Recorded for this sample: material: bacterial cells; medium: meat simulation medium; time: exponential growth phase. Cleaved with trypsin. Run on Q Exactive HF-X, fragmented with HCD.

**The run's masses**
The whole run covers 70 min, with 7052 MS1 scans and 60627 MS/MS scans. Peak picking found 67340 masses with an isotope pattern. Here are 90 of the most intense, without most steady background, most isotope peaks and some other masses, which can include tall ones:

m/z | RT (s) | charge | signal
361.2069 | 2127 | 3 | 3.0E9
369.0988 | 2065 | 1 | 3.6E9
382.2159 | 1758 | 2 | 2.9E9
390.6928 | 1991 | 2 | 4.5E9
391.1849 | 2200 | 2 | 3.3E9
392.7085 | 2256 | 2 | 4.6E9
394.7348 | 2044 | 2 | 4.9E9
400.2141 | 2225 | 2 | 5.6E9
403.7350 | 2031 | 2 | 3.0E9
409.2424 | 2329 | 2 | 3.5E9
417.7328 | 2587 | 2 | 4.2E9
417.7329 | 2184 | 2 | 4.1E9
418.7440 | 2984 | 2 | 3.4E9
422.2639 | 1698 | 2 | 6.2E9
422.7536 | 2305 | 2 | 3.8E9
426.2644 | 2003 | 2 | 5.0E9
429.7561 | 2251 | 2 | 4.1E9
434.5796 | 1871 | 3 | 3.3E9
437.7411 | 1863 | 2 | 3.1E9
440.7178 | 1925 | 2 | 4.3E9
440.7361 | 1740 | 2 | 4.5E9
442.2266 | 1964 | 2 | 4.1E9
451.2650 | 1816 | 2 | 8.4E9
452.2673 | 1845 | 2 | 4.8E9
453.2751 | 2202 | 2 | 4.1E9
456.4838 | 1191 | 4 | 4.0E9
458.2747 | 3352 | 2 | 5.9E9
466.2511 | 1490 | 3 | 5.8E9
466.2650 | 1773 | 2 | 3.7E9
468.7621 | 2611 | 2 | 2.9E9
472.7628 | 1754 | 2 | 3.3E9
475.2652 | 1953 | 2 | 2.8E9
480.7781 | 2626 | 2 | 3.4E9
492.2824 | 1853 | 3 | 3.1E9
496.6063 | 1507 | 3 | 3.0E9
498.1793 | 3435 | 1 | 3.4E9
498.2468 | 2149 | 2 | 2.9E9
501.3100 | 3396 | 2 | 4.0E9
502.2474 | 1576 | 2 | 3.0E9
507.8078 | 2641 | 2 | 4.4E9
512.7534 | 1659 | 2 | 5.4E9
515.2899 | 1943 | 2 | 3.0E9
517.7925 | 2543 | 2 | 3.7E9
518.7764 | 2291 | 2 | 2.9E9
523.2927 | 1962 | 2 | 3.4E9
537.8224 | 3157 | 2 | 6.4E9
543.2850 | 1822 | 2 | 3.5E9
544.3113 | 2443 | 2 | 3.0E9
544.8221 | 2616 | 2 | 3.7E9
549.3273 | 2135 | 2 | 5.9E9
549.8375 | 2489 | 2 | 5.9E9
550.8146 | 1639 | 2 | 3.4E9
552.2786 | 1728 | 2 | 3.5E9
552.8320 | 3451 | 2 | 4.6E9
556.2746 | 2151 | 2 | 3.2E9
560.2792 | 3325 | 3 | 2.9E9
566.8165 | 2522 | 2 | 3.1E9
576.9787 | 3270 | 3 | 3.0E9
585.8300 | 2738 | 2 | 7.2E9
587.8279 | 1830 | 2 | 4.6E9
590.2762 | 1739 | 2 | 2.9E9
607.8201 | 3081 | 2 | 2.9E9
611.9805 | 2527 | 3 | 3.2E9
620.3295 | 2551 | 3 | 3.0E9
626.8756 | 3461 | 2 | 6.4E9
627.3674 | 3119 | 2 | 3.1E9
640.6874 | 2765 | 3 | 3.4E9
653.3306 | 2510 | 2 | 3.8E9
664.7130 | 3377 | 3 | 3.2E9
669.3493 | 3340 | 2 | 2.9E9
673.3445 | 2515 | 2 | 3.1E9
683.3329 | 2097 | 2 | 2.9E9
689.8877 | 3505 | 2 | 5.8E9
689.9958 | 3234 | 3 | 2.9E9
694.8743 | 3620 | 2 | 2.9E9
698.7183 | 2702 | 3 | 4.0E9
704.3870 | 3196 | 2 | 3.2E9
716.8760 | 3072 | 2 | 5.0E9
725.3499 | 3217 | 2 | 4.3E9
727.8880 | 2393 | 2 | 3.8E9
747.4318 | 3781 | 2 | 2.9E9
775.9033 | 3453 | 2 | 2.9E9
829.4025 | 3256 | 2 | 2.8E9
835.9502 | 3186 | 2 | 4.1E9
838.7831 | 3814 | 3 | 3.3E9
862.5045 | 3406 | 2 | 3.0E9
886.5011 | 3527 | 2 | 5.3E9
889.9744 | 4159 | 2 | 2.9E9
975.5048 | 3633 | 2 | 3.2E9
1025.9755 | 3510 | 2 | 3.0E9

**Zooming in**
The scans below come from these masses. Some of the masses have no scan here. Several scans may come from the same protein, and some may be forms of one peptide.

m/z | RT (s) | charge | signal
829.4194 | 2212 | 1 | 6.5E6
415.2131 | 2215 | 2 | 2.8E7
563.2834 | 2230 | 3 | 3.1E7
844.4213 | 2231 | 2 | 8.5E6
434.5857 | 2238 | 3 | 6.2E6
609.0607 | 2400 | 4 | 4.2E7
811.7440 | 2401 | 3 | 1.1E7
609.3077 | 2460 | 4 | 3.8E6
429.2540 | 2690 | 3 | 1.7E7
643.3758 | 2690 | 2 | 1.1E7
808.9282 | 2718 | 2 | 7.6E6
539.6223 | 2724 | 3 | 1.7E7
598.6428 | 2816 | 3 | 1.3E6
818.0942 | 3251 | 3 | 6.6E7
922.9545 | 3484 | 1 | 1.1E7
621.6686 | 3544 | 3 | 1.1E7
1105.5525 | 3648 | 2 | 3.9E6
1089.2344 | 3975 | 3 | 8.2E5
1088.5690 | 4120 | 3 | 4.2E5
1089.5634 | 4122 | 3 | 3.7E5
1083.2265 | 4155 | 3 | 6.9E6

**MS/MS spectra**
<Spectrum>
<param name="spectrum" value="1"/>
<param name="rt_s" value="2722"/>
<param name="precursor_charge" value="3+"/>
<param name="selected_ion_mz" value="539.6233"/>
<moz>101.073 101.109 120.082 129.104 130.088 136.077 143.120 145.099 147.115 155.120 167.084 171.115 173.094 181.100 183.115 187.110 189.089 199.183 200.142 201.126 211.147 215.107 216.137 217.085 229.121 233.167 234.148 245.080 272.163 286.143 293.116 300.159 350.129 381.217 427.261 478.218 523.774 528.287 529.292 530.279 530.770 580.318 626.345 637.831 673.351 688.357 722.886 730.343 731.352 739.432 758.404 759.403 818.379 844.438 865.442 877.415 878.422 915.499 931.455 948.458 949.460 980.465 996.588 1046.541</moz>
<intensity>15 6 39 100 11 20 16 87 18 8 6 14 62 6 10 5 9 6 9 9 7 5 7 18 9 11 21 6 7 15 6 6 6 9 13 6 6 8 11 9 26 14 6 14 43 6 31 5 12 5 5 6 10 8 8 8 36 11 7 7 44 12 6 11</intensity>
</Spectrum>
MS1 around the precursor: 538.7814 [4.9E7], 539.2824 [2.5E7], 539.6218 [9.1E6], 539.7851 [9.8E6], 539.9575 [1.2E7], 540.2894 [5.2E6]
Peak annotations:
478.218 → y4
688.357 → y6
915.499 → y8
1046.541 → y9
523.774 → y9^2
580.318 → y10^2
637.831 → y11^2
673.351 → y12^2
722.886 → y13^2
758.404 → y14^2
173.094 → b2
272.163 → b3
245.080 → y2-18
145.099 → a2
286.143 → int(VAD)
300.159 → int(ADL)
101.109 → immonium K
Leading candidate: TAVADLMARPLKSED
Posterior probability: 99%
Also possible: none in contention
From: Glycerol-3-phosphate dehydrogenase [NAD(P)+] (gpsA, A0ABM9V2T0)

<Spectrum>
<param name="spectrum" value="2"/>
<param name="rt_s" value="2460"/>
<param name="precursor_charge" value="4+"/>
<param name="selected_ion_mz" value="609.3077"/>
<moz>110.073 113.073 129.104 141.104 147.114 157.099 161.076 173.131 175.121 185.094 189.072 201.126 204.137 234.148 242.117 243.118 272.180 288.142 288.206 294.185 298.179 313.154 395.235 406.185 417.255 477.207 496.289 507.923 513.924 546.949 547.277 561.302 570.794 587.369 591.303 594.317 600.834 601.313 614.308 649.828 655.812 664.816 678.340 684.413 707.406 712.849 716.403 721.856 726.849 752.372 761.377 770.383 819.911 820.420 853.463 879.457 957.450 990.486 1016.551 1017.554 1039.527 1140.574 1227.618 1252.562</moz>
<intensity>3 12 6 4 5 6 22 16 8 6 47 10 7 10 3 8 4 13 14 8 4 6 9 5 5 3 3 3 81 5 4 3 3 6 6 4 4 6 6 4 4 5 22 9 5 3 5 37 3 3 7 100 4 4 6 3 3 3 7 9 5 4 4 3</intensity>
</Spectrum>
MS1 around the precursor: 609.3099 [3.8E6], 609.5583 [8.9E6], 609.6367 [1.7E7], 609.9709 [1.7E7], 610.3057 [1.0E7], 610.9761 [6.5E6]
Peak annotations:
147.114 → y1
234.148 → y2
957.450 → y8
664.816 → y11^2
879.457 → b7
129.104 → y1-18
655.812 → y11-18^2
990.486 → b8-17
272.180 → a2
110.073 → immonium H
Leading candidate: LWTHNLNQVEEIN(deam)QQHTNSK
Posterior probability: 35%
Also possible: LWTHNLNQVEEINQQHTN(deam)SK (confidence 30%)
From: Glycerol-3-phosphate dehydrogenase [NAD(P)+] (gpsA, A0ABM9V2T0), if the peptide is right

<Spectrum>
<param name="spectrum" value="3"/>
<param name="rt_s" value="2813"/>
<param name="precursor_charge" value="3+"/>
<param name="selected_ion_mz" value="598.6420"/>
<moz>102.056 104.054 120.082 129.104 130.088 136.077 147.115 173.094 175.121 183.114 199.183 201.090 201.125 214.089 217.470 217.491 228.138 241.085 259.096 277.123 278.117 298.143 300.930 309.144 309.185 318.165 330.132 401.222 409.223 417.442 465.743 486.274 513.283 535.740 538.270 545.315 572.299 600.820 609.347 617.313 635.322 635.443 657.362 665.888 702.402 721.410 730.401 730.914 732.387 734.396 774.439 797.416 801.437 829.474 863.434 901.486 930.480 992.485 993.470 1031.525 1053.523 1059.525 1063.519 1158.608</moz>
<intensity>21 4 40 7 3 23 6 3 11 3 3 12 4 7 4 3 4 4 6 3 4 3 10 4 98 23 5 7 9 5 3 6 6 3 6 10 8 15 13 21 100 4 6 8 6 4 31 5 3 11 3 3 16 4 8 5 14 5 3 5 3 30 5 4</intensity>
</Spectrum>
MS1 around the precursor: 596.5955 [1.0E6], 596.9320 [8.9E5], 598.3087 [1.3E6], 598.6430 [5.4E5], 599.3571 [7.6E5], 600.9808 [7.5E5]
Peak annotations:
175.121 → y1
409.223 → y3
538.270 → y4
635.322 → y5
318.165 → y5^2
734.396 → y6
863.434 → y7
992.485 → y8
1063.519 → y9
486.274 → b4
617.313 → b5
730.401 → b6
801.437 → b7
401.222 → b7^2
930.480 → b8
465.743 → b8^2
1059.525 → b9
1158.608 → b10
702.402 → a6
1031.525 → a9
173.094 → int(AE-28)
183.114 → int(IS-18)
201.090 → int(AE)
201.125 → int(IS)
241.085 → int(EE-18)
259.096 → int(EE)
298.143 → int(PEA)
330.132 → int(AEE)
102.056 → immonium E
104.054 → immonium M
136.077 → immonium Y
Leading candidate: RISEMIAEEVPEAYR at M+1
Posterior probability: 99%
Also possible: none in contention
From: Glycerol-3-phosphate dehydrogenase [NAD(P)+] (gpsA, A0ABM9V2T0)

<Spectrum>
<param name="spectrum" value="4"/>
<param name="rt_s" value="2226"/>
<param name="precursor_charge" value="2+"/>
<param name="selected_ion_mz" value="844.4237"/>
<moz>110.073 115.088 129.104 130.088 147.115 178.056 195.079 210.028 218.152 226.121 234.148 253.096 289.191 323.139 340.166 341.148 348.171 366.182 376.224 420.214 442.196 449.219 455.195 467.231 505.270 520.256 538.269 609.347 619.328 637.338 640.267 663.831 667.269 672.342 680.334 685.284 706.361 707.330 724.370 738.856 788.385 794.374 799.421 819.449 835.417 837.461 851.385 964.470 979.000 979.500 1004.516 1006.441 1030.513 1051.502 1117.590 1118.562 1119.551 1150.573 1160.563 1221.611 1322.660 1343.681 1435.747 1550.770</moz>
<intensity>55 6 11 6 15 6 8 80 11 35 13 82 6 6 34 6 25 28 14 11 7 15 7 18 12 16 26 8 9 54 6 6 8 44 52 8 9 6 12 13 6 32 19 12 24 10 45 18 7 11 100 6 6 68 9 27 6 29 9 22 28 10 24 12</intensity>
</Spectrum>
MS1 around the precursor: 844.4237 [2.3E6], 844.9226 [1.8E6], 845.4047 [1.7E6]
Peak annotations:
147.115 → y1
218.152 → y2
289.191 → y3
376.224 → y4
505.270 → y5
707.330 → y7
851.385 → y9
964.470 → y10
1051.502 → y11
1150.573 → y12
1221.611 → y13
1322.660 → y14
1435.747 → y15
1550.770 → y16
253.096 → b2
366.182 → b3
467.231 → b4
538.269 → b5
637.338 → b6
724.370 → b7
837.461 → b8
129.104 → y1-18
130.088 → y1-17
348.171 → b3-18
449.219 → b4-18
520.256 → b5-18
619.328 → b6-18
706.361 → b7-18
819.449 → b8-18
609.347 → a6
835.417 → precursor-18^2
110.073 → immonium H
Leading candidate: HDLTAVSIGSSDESAAK
Posterior probability: 99%
Also possible: none in contention
From: Glycerol-3-phosphate dehydrogenase [NAD(P)+] (gpsA, A0ABM9V2T0)
Probable second peptide in the scan: ETDPQNPINPYGESK/2 at m/z 844.90, with y2 234.148, y4 420.214, y6 680.334, b6 685.284, y7 794.374, y9 1004.516, y10 1118.562, y12 1343.681

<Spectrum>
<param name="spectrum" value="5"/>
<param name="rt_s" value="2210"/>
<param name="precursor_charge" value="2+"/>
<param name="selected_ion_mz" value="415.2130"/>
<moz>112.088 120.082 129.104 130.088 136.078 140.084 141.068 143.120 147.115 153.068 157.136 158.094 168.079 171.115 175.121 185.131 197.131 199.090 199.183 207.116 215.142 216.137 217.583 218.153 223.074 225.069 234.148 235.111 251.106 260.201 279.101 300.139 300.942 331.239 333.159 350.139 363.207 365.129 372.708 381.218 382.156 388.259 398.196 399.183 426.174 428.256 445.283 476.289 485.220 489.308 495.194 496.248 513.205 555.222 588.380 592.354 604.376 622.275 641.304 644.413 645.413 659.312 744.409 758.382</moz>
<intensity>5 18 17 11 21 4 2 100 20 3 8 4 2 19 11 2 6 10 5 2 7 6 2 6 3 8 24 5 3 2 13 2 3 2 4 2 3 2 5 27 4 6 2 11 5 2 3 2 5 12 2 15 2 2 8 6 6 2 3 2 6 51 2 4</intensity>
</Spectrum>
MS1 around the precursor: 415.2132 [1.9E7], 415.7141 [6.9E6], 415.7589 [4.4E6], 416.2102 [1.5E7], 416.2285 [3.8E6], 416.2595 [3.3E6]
Peak annotations:
147.115 → y1
234.148 → y2
381.218 → y3
496.248 → y4
659.312 → y5
758.382 → y6
171.115 → b2
129.104 → y1-18
130.088 → y1-17
216.137 → y2-18
363.207 → y3-18
641.304 → y5-18
143.120 → a2
207.116 → int(FS-28)
235.111 → int(FS)
251.106 → int(YD-28)
279.101 → int(YD)
350.139 → int(DFS)
426.174 → int(YDF)
513.205 → int(YDFS)
120.082 → immonium F
136.078 → immonium Y
Leading candidate: AVYDFSK
Posterior probability: 99%
Also possible: none in contention
From: Glycerol-3-phosphate dehydrogenase [NAD(P)+] (gpsA, A0ABM9V2T0)

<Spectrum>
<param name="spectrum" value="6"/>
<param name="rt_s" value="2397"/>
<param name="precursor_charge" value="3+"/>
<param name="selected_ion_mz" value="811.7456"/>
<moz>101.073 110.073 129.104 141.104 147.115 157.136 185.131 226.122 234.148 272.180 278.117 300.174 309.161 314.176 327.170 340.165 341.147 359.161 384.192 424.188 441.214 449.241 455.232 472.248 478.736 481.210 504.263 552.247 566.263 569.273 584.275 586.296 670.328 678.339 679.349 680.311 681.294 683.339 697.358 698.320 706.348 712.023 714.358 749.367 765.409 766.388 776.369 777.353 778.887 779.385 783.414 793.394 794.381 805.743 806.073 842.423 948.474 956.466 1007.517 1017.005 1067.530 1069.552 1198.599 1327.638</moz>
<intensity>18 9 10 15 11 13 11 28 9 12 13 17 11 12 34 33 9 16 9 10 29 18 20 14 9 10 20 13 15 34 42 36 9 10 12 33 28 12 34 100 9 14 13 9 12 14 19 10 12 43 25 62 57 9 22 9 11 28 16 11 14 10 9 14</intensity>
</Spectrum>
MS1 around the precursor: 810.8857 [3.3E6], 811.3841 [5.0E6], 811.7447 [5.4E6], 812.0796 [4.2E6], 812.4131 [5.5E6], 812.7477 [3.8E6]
Peak annotations:
147.115 → y1
234.148 → y2
449.241 → y4
586.296 → y5
714.358 → y6
842.423 → y7
956.466 → y8
478.736 → y8^2
1069.552 → y9
1198.599 → y10
1327.638 → y11
948.474 → y16^2
1017.005 → y17^2
678.339 → y17^3
1067.530 → y18^2
712.023 → y18^3
300.174 → b2
765.409 → b6
1007.517 → b8
504.263 → b8^2
129.104 → y1-18
569.273 → y5-17
272.180 → a2
805.743 → precursor-18^3
806.073 → precursor-17^3
101.073 → immonium Q
110.073 → immonium H
Leading candidate: LWTHNLNQVEEINQQHTNSK
Posterior probability: 99%
Also possible: none in contention
From: Glycerol-3-phosphate dehydrogenase [NAD(P)+] (gpsA, A0ABM9V2T0)

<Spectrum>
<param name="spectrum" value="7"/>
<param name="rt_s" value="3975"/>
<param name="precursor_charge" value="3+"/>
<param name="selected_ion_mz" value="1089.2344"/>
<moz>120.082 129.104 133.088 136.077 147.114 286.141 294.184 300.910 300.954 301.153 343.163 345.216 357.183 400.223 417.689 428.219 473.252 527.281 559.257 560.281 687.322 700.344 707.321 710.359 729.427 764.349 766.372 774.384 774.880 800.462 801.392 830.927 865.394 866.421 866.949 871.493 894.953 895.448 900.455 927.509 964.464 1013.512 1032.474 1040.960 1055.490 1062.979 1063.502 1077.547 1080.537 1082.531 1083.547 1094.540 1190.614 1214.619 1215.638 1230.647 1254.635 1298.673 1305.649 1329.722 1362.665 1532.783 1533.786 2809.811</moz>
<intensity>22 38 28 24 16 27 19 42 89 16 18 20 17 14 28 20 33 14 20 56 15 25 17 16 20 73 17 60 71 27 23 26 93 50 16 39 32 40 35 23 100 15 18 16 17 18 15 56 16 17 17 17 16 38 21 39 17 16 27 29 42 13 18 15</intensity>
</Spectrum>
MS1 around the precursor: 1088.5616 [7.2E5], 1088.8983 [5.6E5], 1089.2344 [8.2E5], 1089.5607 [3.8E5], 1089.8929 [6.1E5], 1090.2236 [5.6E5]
Peak annotations:
473.252 → y4
560.281 → y5
707.321 → y6
764.349 → y7
865.394 → y8
964.464 → y9
1077.547 → y10
1190.614 → y11
1305.649 → y12
1362.665 → y13
1532.783 → y15
286.141 → b3
357.183 → b4
428.219 → b5
559.257 → b6
687.322 → b8
774.384 → b15^2
830.927 → b16^2
894.953 → b18^2
700.344 → y7-64
801.392 → y8-64
895.448 → b10-17
400.223 → a5
1082.531 → precursor-18^3
343.163 → int(GIGD)
136.077 → immonium Y
774.880 → b15^2 iso1
1533.786 → y15 iso1
Leading candidate: DLGAAMGAKPETLYELAGIGDLIVTGM(ox)SPNSR at M+2
Posterior probability: 99%
Also possible: none in contention
From: Glycerol-3-phosphate dehydrogenase [NAD(P)+] (gpsA, A0ABM9V2T0)

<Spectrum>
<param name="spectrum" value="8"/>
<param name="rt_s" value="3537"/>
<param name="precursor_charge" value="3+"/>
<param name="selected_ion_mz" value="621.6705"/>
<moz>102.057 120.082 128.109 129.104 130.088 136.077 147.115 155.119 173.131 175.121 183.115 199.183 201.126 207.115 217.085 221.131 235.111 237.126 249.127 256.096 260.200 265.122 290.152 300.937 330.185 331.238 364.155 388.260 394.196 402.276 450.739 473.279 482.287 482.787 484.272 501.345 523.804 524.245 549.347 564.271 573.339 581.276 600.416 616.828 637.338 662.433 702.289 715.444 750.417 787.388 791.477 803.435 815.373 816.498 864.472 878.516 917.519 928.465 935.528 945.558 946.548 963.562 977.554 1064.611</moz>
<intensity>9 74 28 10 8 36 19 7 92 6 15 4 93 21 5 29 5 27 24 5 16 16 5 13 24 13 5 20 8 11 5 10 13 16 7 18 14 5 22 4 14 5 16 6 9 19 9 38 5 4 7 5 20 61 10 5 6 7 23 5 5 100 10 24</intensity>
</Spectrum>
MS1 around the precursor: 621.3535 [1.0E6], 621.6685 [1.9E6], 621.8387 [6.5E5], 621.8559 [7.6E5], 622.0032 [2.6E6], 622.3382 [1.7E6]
Peak annotations:
147.115 → y1
260.200 → y2
331.238 → y3
402.276 → y4
549.347 → y5
662.433 → y6
791.477 → y7
878.516 → y8
935.528 → y9
235.111 → b2
702.289 → b6
815.373 → b7
928.465 → b8
129.104 → y1-18
130.088 → y1-17
917.519 → y9-18
207.115 → a2
787.388 → a7
290.152 → int(FAA)
102.057 → immonium E
120.082 → immonium F
136.077 → immonium Y
Leading candidate: AYTNHDLLGSELFAALK
Posterior probability: 99%
Also possible: none in contention
From: Glycerol-3-phosphate dehydrogenase [NAD(P)+] (gpsA, A0ABM9V2T0)

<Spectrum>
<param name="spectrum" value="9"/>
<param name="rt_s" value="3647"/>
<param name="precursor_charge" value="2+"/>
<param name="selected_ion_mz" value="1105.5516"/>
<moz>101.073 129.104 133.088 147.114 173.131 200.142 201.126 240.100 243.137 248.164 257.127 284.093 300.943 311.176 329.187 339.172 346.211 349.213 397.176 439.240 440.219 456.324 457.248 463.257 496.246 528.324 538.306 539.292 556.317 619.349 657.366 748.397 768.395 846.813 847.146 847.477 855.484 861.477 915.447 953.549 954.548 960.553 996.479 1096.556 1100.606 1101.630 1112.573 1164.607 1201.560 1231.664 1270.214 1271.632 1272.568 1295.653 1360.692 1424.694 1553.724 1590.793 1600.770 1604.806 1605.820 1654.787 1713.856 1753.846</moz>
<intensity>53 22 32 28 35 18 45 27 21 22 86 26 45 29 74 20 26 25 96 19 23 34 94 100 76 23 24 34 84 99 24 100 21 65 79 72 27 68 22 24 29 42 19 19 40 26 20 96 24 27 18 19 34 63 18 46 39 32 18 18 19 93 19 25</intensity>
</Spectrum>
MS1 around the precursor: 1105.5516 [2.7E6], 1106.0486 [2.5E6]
Peak annotations:
147.114 → y1
248.164 → y2
349.213 → y3
463.257 → y4
619.349 → y6
748.397 → y7
861.477 → y8
960.553 → y9
1164.607 → y11
1295.653 → y12
1424.694 → y13
1553.724 → y14
1654.787 → y15
1753.846 → y16
201.126 → b2
329.187 → b3
457.248 → b4
556.317 → b5
657.366 → b6
915.447 → b8
129.104 → y1-18
1100.606 → y11-64
1360.692 → y13-64
1590.793 → y15-64
996.479 → y18-18^2
311.176 → b3-18
439.240 → b4-18
440.219 → b4-17
538.306 → b5-18
539.292 → b5-17
768.395 → b7-18
173.131 → a2
528.324 → a5
1096.556 → precursor-18^2
243.137 → int(IE)
257.127 → int(QQ)
101.073 → immonium Q
Leading candidate: SLQQVTEEMGM(ox)VIEGVNTTK
Posterior probability: 99%
Also possible: none in contention
From: Glycerol-3-phosphate dehydrogenase [NAD(P)+] (gpsA, A0ABM9V2T0)

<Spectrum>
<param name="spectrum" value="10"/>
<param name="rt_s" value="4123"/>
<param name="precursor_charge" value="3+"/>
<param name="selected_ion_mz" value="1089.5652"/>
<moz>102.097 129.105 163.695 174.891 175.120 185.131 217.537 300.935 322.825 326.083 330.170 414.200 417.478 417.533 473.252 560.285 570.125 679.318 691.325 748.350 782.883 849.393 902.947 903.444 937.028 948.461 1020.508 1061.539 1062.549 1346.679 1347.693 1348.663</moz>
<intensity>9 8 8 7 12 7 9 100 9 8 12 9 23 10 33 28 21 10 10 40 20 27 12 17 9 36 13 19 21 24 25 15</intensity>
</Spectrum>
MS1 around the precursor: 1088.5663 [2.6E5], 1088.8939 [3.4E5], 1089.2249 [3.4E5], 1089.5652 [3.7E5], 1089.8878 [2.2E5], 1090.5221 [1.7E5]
Peak annotations:
175.120 → y1
473.252 → y4
560.285 → y5
691.325 → y6
748.350 → y7
849.393 → y8
948.461 → y9
1061.539 → y10
1346.679 → y13
902.947 → b18^2
903.444 → b18^2 iso1
1062.549 → y10 iso1
1347.693 → y13 iso1
Leading candidate: DLGAAM(ox)GAKPETLYELAGIGDLIVTGMSPNSR at M+3
Posterior probability: 90%
Also possible: none in contention
From: Glycerol-3-phosphate dehydrogenase [NAD(P)+] (gpsA, A0ABM9V2T0)

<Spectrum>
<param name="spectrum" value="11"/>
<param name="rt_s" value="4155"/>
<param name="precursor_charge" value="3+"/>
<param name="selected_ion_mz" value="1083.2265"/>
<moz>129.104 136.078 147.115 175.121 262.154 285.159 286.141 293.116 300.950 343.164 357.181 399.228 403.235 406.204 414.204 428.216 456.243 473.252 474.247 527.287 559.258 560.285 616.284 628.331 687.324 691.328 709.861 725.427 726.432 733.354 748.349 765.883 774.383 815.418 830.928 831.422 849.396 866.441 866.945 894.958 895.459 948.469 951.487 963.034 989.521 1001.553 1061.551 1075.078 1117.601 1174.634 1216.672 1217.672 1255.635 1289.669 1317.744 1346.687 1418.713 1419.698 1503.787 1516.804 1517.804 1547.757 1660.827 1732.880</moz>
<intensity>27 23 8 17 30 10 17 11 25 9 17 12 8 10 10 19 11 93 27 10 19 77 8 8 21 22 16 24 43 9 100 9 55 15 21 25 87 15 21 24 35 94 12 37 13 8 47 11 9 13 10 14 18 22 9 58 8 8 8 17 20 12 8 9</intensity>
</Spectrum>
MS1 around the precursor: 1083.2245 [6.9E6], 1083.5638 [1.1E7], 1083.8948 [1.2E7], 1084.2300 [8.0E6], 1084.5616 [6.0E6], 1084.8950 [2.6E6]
Peak annotations:
175.121 → y1
262.154 → y2
473.252 → y4
560.285 → y5
691.328 → y6
748.349 → y7
849.396 → y8
948.469 → y9
1061.551 → y10
1174.634 → y11
1289.669 → y12
1346.687 → y13
1516.804 → y15
286.141 → b3
357.181 → b4
428.216 → b5
559.258 → b6
616.284 → b7
687.324 → b8
815.418 → b9
1255.635 → b13
628.331 → b13^2
1418.713 → b14
709.861 → b14^2
1547.757 → b15
774.383 → b15^2
1660.827 → b16
830.928 → b16^2
866.441 → b17^2
894.958 → b18^2
951.487 → b19^2
293.116 → int(YE)
343.164 → int(GIGD)
399.228 → int(IGDL)
406.204 → int(LYE)
136.078 → immonium Y
866.945 → b17^2 iso1
895.459 → b18^2 iso1
1517.804 → y15 iso1
Leading candidate: DLGAAMGAKPETLYELAGIGDLIVTGMSPNSR
Posterior probability: 99%
Also possible: none in contention
From: Glycerol-3-phosphate dehydrogenase [NAD(P)+] (gpsA, A0ABM9V2T0)

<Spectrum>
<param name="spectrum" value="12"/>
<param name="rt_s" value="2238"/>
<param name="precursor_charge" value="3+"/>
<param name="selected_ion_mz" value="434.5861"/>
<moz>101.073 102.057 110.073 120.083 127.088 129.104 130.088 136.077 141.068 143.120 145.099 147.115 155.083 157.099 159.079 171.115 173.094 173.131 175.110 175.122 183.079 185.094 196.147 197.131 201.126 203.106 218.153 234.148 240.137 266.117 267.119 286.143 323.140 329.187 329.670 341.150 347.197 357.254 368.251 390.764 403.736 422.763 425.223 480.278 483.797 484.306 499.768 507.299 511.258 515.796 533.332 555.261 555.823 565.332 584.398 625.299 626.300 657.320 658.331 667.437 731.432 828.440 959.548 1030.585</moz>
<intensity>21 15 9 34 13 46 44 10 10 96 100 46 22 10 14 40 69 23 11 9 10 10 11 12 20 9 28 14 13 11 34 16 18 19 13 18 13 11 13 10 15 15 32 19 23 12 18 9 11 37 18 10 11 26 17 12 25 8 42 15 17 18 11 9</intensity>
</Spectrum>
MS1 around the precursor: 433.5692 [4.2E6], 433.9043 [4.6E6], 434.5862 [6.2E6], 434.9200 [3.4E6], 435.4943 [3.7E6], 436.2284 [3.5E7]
Relative to scan 1, the neutral mass is about 315.11 Da lighter. The peaks in common include scan 1's b2. Moved by the same mass, divided by the ion's charge: scan 1's y9 to 731.432 (y6 here), y10^2 to 422.763 (y7^2 here), y11^2 to 480.278 (y8^2 here), y12^2 to 515.796 (y9^2 here), y13^2 to 565.332 (y10^2 here).
Peak annotations:
147.115 → y1
357.254 → y3
584.398 → y5
731.432 → y6
422.763 → y7^2
959.548 → y8
480.278 → y8^2
1030.585 → y9
515.796 → y9^2
565.332 → y10^2
173.094 → b2
129.104 → y1-18
130.088 → y1-17
667.437 → y6-64
390.764 → y7-64^2
483.797 → y9-64^2
533.332 → y10-64^2
155.083 → b2-18
145.099 → a2
286.143 → int(VAD)
Leading candidate: TAVADLM(ox)ARPLK
Posterior probability: 99%
Also possible: none in contention
From: Glycerol-3-phosphate dehydrogenase [NAD(P)+] (gpsA, A0ABM9V2T0)

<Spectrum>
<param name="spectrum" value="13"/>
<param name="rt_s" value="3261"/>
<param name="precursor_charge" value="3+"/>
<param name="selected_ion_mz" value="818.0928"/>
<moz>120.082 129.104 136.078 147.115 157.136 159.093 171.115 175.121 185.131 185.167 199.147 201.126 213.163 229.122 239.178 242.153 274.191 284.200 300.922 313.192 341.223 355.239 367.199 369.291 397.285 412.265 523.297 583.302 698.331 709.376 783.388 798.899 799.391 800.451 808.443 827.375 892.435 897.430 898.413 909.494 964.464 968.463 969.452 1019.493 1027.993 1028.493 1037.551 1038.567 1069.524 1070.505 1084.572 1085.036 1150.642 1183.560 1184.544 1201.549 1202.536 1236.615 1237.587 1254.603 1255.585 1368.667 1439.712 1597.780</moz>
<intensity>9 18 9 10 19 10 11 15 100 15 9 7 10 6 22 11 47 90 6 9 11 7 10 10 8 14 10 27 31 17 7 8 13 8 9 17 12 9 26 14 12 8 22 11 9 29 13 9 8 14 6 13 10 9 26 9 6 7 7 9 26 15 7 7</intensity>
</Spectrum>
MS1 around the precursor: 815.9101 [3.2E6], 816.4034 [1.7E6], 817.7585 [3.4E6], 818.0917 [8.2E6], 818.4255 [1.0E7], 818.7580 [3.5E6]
Peak annotations:
175.121 → y1
274.191 → y2
583.302 → y5
698.331 → y6
827.375 → y7
898.413 → y8
969.452 → y9
1070.505 → y10
1184.544 → y11
1255.585 → y12
1368.667 → y13
1439.712 → y14
1597.780 → y16
799.391 → y16^2
892.435 → y17^2
964.464 → y19^2
1028.493 → y21^2
1085.036 → y22^2
185.131 → b2
284.200 → b3
397.285 → b4
1019.493 → y21-18^2
157.136 → a2
369.291 → a4
171.115 → int(AV)
185.167 → int(VL-28)
213.163 → int(VL)
242.153 → int(LGA)
341.223 → int(AVLG)
159.093 → immonium W
Leading candidate: IAVLGAGSWGTALANTAAEN(deam)GHDVR
Posterior probability: 99%
Also possible: none in contention
From: Glycerol-3-phosphate dehydrogenase [NAD(P)+] (gpsA, A0ABM9V2T0)

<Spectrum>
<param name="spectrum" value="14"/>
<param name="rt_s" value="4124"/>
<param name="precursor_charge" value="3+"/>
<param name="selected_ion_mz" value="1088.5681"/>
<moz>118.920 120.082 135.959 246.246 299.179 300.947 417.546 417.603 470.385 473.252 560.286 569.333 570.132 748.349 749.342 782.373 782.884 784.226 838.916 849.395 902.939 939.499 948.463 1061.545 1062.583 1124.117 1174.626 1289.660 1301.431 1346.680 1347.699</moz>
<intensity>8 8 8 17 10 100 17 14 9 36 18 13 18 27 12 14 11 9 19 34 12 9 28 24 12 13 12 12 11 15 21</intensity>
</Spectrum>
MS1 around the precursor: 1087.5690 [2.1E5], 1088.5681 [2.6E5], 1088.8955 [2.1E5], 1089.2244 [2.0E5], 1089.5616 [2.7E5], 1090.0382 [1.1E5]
Peak annotations:
473.252 → y4
560.286 → y5
748.349 → y7
849.395 → y8
948.463 → y9
1061.545 → y10
1174.626 → y11
1289.660 → y12
1346.680 → y13
782.373 → b15^2
838.916 → b16^2
902.939 → b18^2
Leading candidate: DLGAAM(ox)GAKPETLYELAGIGDLIVTGMSPNSR
Posterior probability: 40%
Also possible: none in contention
From: Glycerol-3-phosphate dehydrogenase [NAD(P)+] (gpsA, A0ABM9V2T0), if the peptide is right

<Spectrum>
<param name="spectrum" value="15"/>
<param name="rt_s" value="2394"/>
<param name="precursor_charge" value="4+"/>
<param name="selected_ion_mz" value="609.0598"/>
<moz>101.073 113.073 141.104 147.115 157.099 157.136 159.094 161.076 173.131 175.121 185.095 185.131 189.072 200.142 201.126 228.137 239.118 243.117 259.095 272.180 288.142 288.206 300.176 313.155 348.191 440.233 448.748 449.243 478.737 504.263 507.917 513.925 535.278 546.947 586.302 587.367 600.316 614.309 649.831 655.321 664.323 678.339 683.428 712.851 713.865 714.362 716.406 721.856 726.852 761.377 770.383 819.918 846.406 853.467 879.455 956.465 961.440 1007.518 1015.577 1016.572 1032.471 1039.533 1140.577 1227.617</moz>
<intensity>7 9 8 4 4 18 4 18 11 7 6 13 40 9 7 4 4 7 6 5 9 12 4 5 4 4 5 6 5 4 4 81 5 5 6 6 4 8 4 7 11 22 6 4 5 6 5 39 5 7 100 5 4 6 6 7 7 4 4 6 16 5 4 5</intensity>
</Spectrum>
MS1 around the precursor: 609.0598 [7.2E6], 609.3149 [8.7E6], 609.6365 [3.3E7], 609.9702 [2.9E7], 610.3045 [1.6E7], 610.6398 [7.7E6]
Same neutral mass as scan 6, in a different charge state and at about the same time. Recurring here: that scan's b8^2, y1, y4, y5, y6, y8, y8^2 and y17^3.
Peak annotations:
147.115 → y1
348.191 → y3
449.243 → y4
586.302 → y5
714.362 → y6
956.465 → y8
478.737 → y8^2
535.278 → y9^2
664.323 → y11^2
713.865 → y12^2
678.339 → y17^3
300.176 → b2
879.455 → b7
440.233 → b7^2
1007.518 → b8
504.263 → b8^2
655.321 → y11-18^2
272.180 → a2
101.073 → immonium Q
159.094 → immonium W
Leading candidate: LWTHNLNQVEEINQQHTNSK
Posterior probability: 99%
Also possible: none in contention
From: Glycerol-3-phosphate dehydrogenase [NAD(P)+] (gpsA, A0ABM9V2T0)
Probable second peptide in the scan: GMVPSGASTGEHEAVELR/3 at m/z 609.64, with y1 175.121, b2 189.072, b3 288.142, y2 288.206, y6 716.406, y7 853.467, y9 1039.533, y10 1140.577, y11 1227.617

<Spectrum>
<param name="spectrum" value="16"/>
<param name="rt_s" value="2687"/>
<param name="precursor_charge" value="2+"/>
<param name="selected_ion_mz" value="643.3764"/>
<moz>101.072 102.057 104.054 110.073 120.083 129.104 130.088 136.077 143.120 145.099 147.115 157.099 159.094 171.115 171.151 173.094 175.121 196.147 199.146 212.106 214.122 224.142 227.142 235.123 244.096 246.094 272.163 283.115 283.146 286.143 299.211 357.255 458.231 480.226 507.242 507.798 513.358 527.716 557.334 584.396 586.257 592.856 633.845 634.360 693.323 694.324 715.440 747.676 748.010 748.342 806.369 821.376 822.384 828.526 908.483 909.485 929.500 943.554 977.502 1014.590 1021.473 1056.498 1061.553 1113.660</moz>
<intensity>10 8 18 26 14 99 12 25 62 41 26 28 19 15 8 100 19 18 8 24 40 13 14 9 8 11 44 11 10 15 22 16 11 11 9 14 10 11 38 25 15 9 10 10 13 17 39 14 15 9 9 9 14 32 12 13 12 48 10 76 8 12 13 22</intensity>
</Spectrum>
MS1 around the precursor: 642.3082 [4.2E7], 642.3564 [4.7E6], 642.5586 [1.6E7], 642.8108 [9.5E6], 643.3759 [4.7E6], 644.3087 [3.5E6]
Against scan 12, this peptide measures about 16.00 Da lighter. The peaks in common include scan 12's b2, y1, y3 and y5. Moved by the same mass, divided by the ion's charge: that scan's y6 to 715.440, y8 to 943.554, y9 to 1014.590, y9^2 to 507.798, y10^2 to 557.334.
Peak annotations:
147.115 → y1
357.255 → y3
513.358 → y4
584.396 → y5
715.440 → y6
828.526 → y7
943.554 → y8
1014.590 → y9
507.798 → y9^2
1113.660 → y10
557.334 → y10^2
592.856 → y11^2
173.094 → b2
272.163 → b3
458.231 → b5
929.500 → b9
129.104 → y1-18
130.088 → y1-17
145.099 → a2
143.120 → int(AV-28)
171.115 → int(AV)
286.143 → int(VAD)
104.054 → immonium M
Leading candidate: TAVADLMARPLK
Posterior probability: 99%
Also possible: none in contention
From: Glycerol-3-phosphate dehydrogenase [NAD(P)+] (gpsA, A0ABM9V2T0)

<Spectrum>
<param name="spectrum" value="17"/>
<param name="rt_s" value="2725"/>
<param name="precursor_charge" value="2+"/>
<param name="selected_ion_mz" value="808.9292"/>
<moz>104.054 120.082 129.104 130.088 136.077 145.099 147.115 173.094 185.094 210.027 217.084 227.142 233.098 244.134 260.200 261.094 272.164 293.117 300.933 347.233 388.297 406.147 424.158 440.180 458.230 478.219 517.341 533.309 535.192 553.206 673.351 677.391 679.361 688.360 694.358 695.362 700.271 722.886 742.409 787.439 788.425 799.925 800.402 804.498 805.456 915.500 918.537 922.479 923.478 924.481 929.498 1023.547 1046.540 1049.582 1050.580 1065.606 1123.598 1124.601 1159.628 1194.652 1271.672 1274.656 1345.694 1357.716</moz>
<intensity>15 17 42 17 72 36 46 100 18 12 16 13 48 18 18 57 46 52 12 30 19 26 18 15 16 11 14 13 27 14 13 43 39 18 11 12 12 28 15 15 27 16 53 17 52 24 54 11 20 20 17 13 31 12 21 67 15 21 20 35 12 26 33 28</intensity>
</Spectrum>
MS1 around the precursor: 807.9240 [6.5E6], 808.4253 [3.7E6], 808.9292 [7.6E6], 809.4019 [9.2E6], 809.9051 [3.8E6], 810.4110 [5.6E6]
Same neutral mass as scan 1, at another charge and at about the same time. Shared peaks include that scan's b2, b3, y4, y6, y8, y9, y12^2 and y13^2.
Peak annotations:
478.219 → y4
688.360 → y6
915.500 → y8
1046.540 → y9
1159.628 → y10
1274.656 → y11
1345.694 → y12
673.351 → y12^2
722.886 → y13^2
173.094 → b2
272.164 → b3
458.230 → b5
929.498 → b9
742.409 → b14^2
145.099 → a2
799.925 → precursor-18^2
104.054 → immonium M
Leading candidate: TAVADLMARPLKSED
Posterior probability: 99%
Also possible: none in contention
From: Glycerol-3-phosphate dehydrogenase [NAD(P)+] (gpsA, A0ABM9V2T0)
Probable second peptide in the scan: TAATFTVIDGQQAYK/2 at m/z 807.42, with y1 147.115, b3 244.134, y6 694.358, b8 805.456, y8 922.479

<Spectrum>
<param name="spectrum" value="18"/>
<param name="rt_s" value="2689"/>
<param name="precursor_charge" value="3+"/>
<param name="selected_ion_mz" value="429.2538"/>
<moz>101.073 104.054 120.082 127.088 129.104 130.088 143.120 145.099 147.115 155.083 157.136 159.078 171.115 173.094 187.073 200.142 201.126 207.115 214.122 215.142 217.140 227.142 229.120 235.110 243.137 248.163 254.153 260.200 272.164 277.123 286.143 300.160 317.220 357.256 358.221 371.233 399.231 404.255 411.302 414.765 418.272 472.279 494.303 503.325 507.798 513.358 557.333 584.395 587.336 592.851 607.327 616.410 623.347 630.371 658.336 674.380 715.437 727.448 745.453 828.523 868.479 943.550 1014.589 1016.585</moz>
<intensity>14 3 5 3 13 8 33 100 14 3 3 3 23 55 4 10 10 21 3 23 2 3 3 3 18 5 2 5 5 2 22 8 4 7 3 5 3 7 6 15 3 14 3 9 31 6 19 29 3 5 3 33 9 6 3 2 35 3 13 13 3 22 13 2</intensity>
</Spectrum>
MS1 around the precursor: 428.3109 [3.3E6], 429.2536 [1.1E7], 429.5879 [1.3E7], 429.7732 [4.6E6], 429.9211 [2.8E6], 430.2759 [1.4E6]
Same neutral mass as scan 16, at another charge and at about the same time. Shared peaks include scan 16's y5, y6, y7, y8, y9, y9^2, y10^2 and y11^2.
Peak annotations:
147.115 → y1
260.200 → y2
357.256 → y3
513.358 → y4
584.395 → y5
715.437 → y6
358.221 → y6^2
828.523 → y7
414.765 → y7^2
943.550 → y8
472.279 → y8^2
1014.589 → y9
507.798 → y9^2
557.333 → y10^2
592.851 → y11^2
173.094 → b2
272.164 → b3
129.104 → y1-18
130.088 → y1-17
155.083 → b2-18
254.153 → b3-18
145.099 → a2
143.120 → int(AV-28)
159.078 → int(AD-28)
171.115 → int(AV)
187.073 → int(AD)
201.126 → int(DL-28)
229.120 → int(DL)
286.143 → int(VAD)
300.160 → int(ADL)
399.231 → int(VADL)
104.054 → immonium M
Leading candidate: TAVADLMARPLK
Posterior probability: 99%
Also possible: none in contention
From: Glycerol-3-phosphate dehydrogenase [NAD(P)+] (gpsA, A0ABM9V2T0)

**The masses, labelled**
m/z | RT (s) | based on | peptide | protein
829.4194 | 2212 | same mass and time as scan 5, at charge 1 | AVYDFSK | gpsA
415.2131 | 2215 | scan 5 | AVYDFSK | gpsA
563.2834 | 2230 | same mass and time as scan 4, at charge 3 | HDLTAVSIGSSDESAAK | gpsA
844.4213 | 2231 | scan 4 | HDLTAVSIGSSDESAAK | gpsA
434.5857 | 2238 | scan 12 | TAVADLM(ox)ARPLK | gpsA
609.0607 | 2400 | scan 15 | LWTHNLNQVEEINQQHTNSK | gpsA
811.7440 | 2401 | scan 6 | LWTHNLNQVEEINQQHTNSK | gpsA
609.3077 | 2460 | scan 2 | LWTHNLNQVEEIN(deam)QQHTNSK (only a guess) | gpsA, if the peptide is right
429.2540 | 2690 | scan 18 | TAVADLMARPLK | gpsA
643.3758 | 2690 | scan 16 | TAVADLMARPLK | gpsA
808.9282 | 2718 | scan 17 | TAVADLMARPLKSED | gpsA
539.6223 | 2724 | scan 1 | TAVADLMARPLKSED | gpsA
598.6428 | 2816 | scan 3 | RISEMIAEEVPEAYR at M+1 | gpsA
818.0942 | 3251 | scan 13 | IAVLGAGSWGTALANTAAEN(deam)GHDVR | gpsA
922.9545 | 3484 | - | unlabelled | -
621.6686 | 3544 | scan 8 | AYTNHDLLGSELFAALK | gpsA
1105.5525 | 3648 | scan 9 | SLQQVTEEMGM(ox)VIEGVNTTK | gpsA
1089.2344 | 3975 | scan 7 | DLGAAMGAKPETLYELAGIGDLIVTGM(ox)SPNSR at M+2 | gpsA
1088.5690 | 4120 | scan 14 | DLGAAM(ox)GAKPETLYELAGIGDLIVTGMSPNSR (only a guess) | gpsA, if the peptide is right
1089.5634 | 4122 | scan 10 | DLGAAM(ox)GAKPETLYELAGIGDLIVTGMSPNSR at M+3 | gpsA
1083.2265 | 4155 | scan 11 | DLGAAMGAKPETLYELAGIGDLIVTGMSPNSR | gpsA

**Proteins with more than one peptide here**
- Scans 1, 3, 4, 5, 6, 7, 8, 9, 10, 11, 12, 13, 15, 16, 17 and 18: 10 peptides of Glycerol-3-phosphate dehydrogenase [NAD(P)+] (gpsA, A0ABM9V2T0). These scans cover residues 4-48, 118-132, 150-166, 179-195, 228-259, 272-298 and 322-336 of its 336 residues. Scans 2 and 14 may belong here too.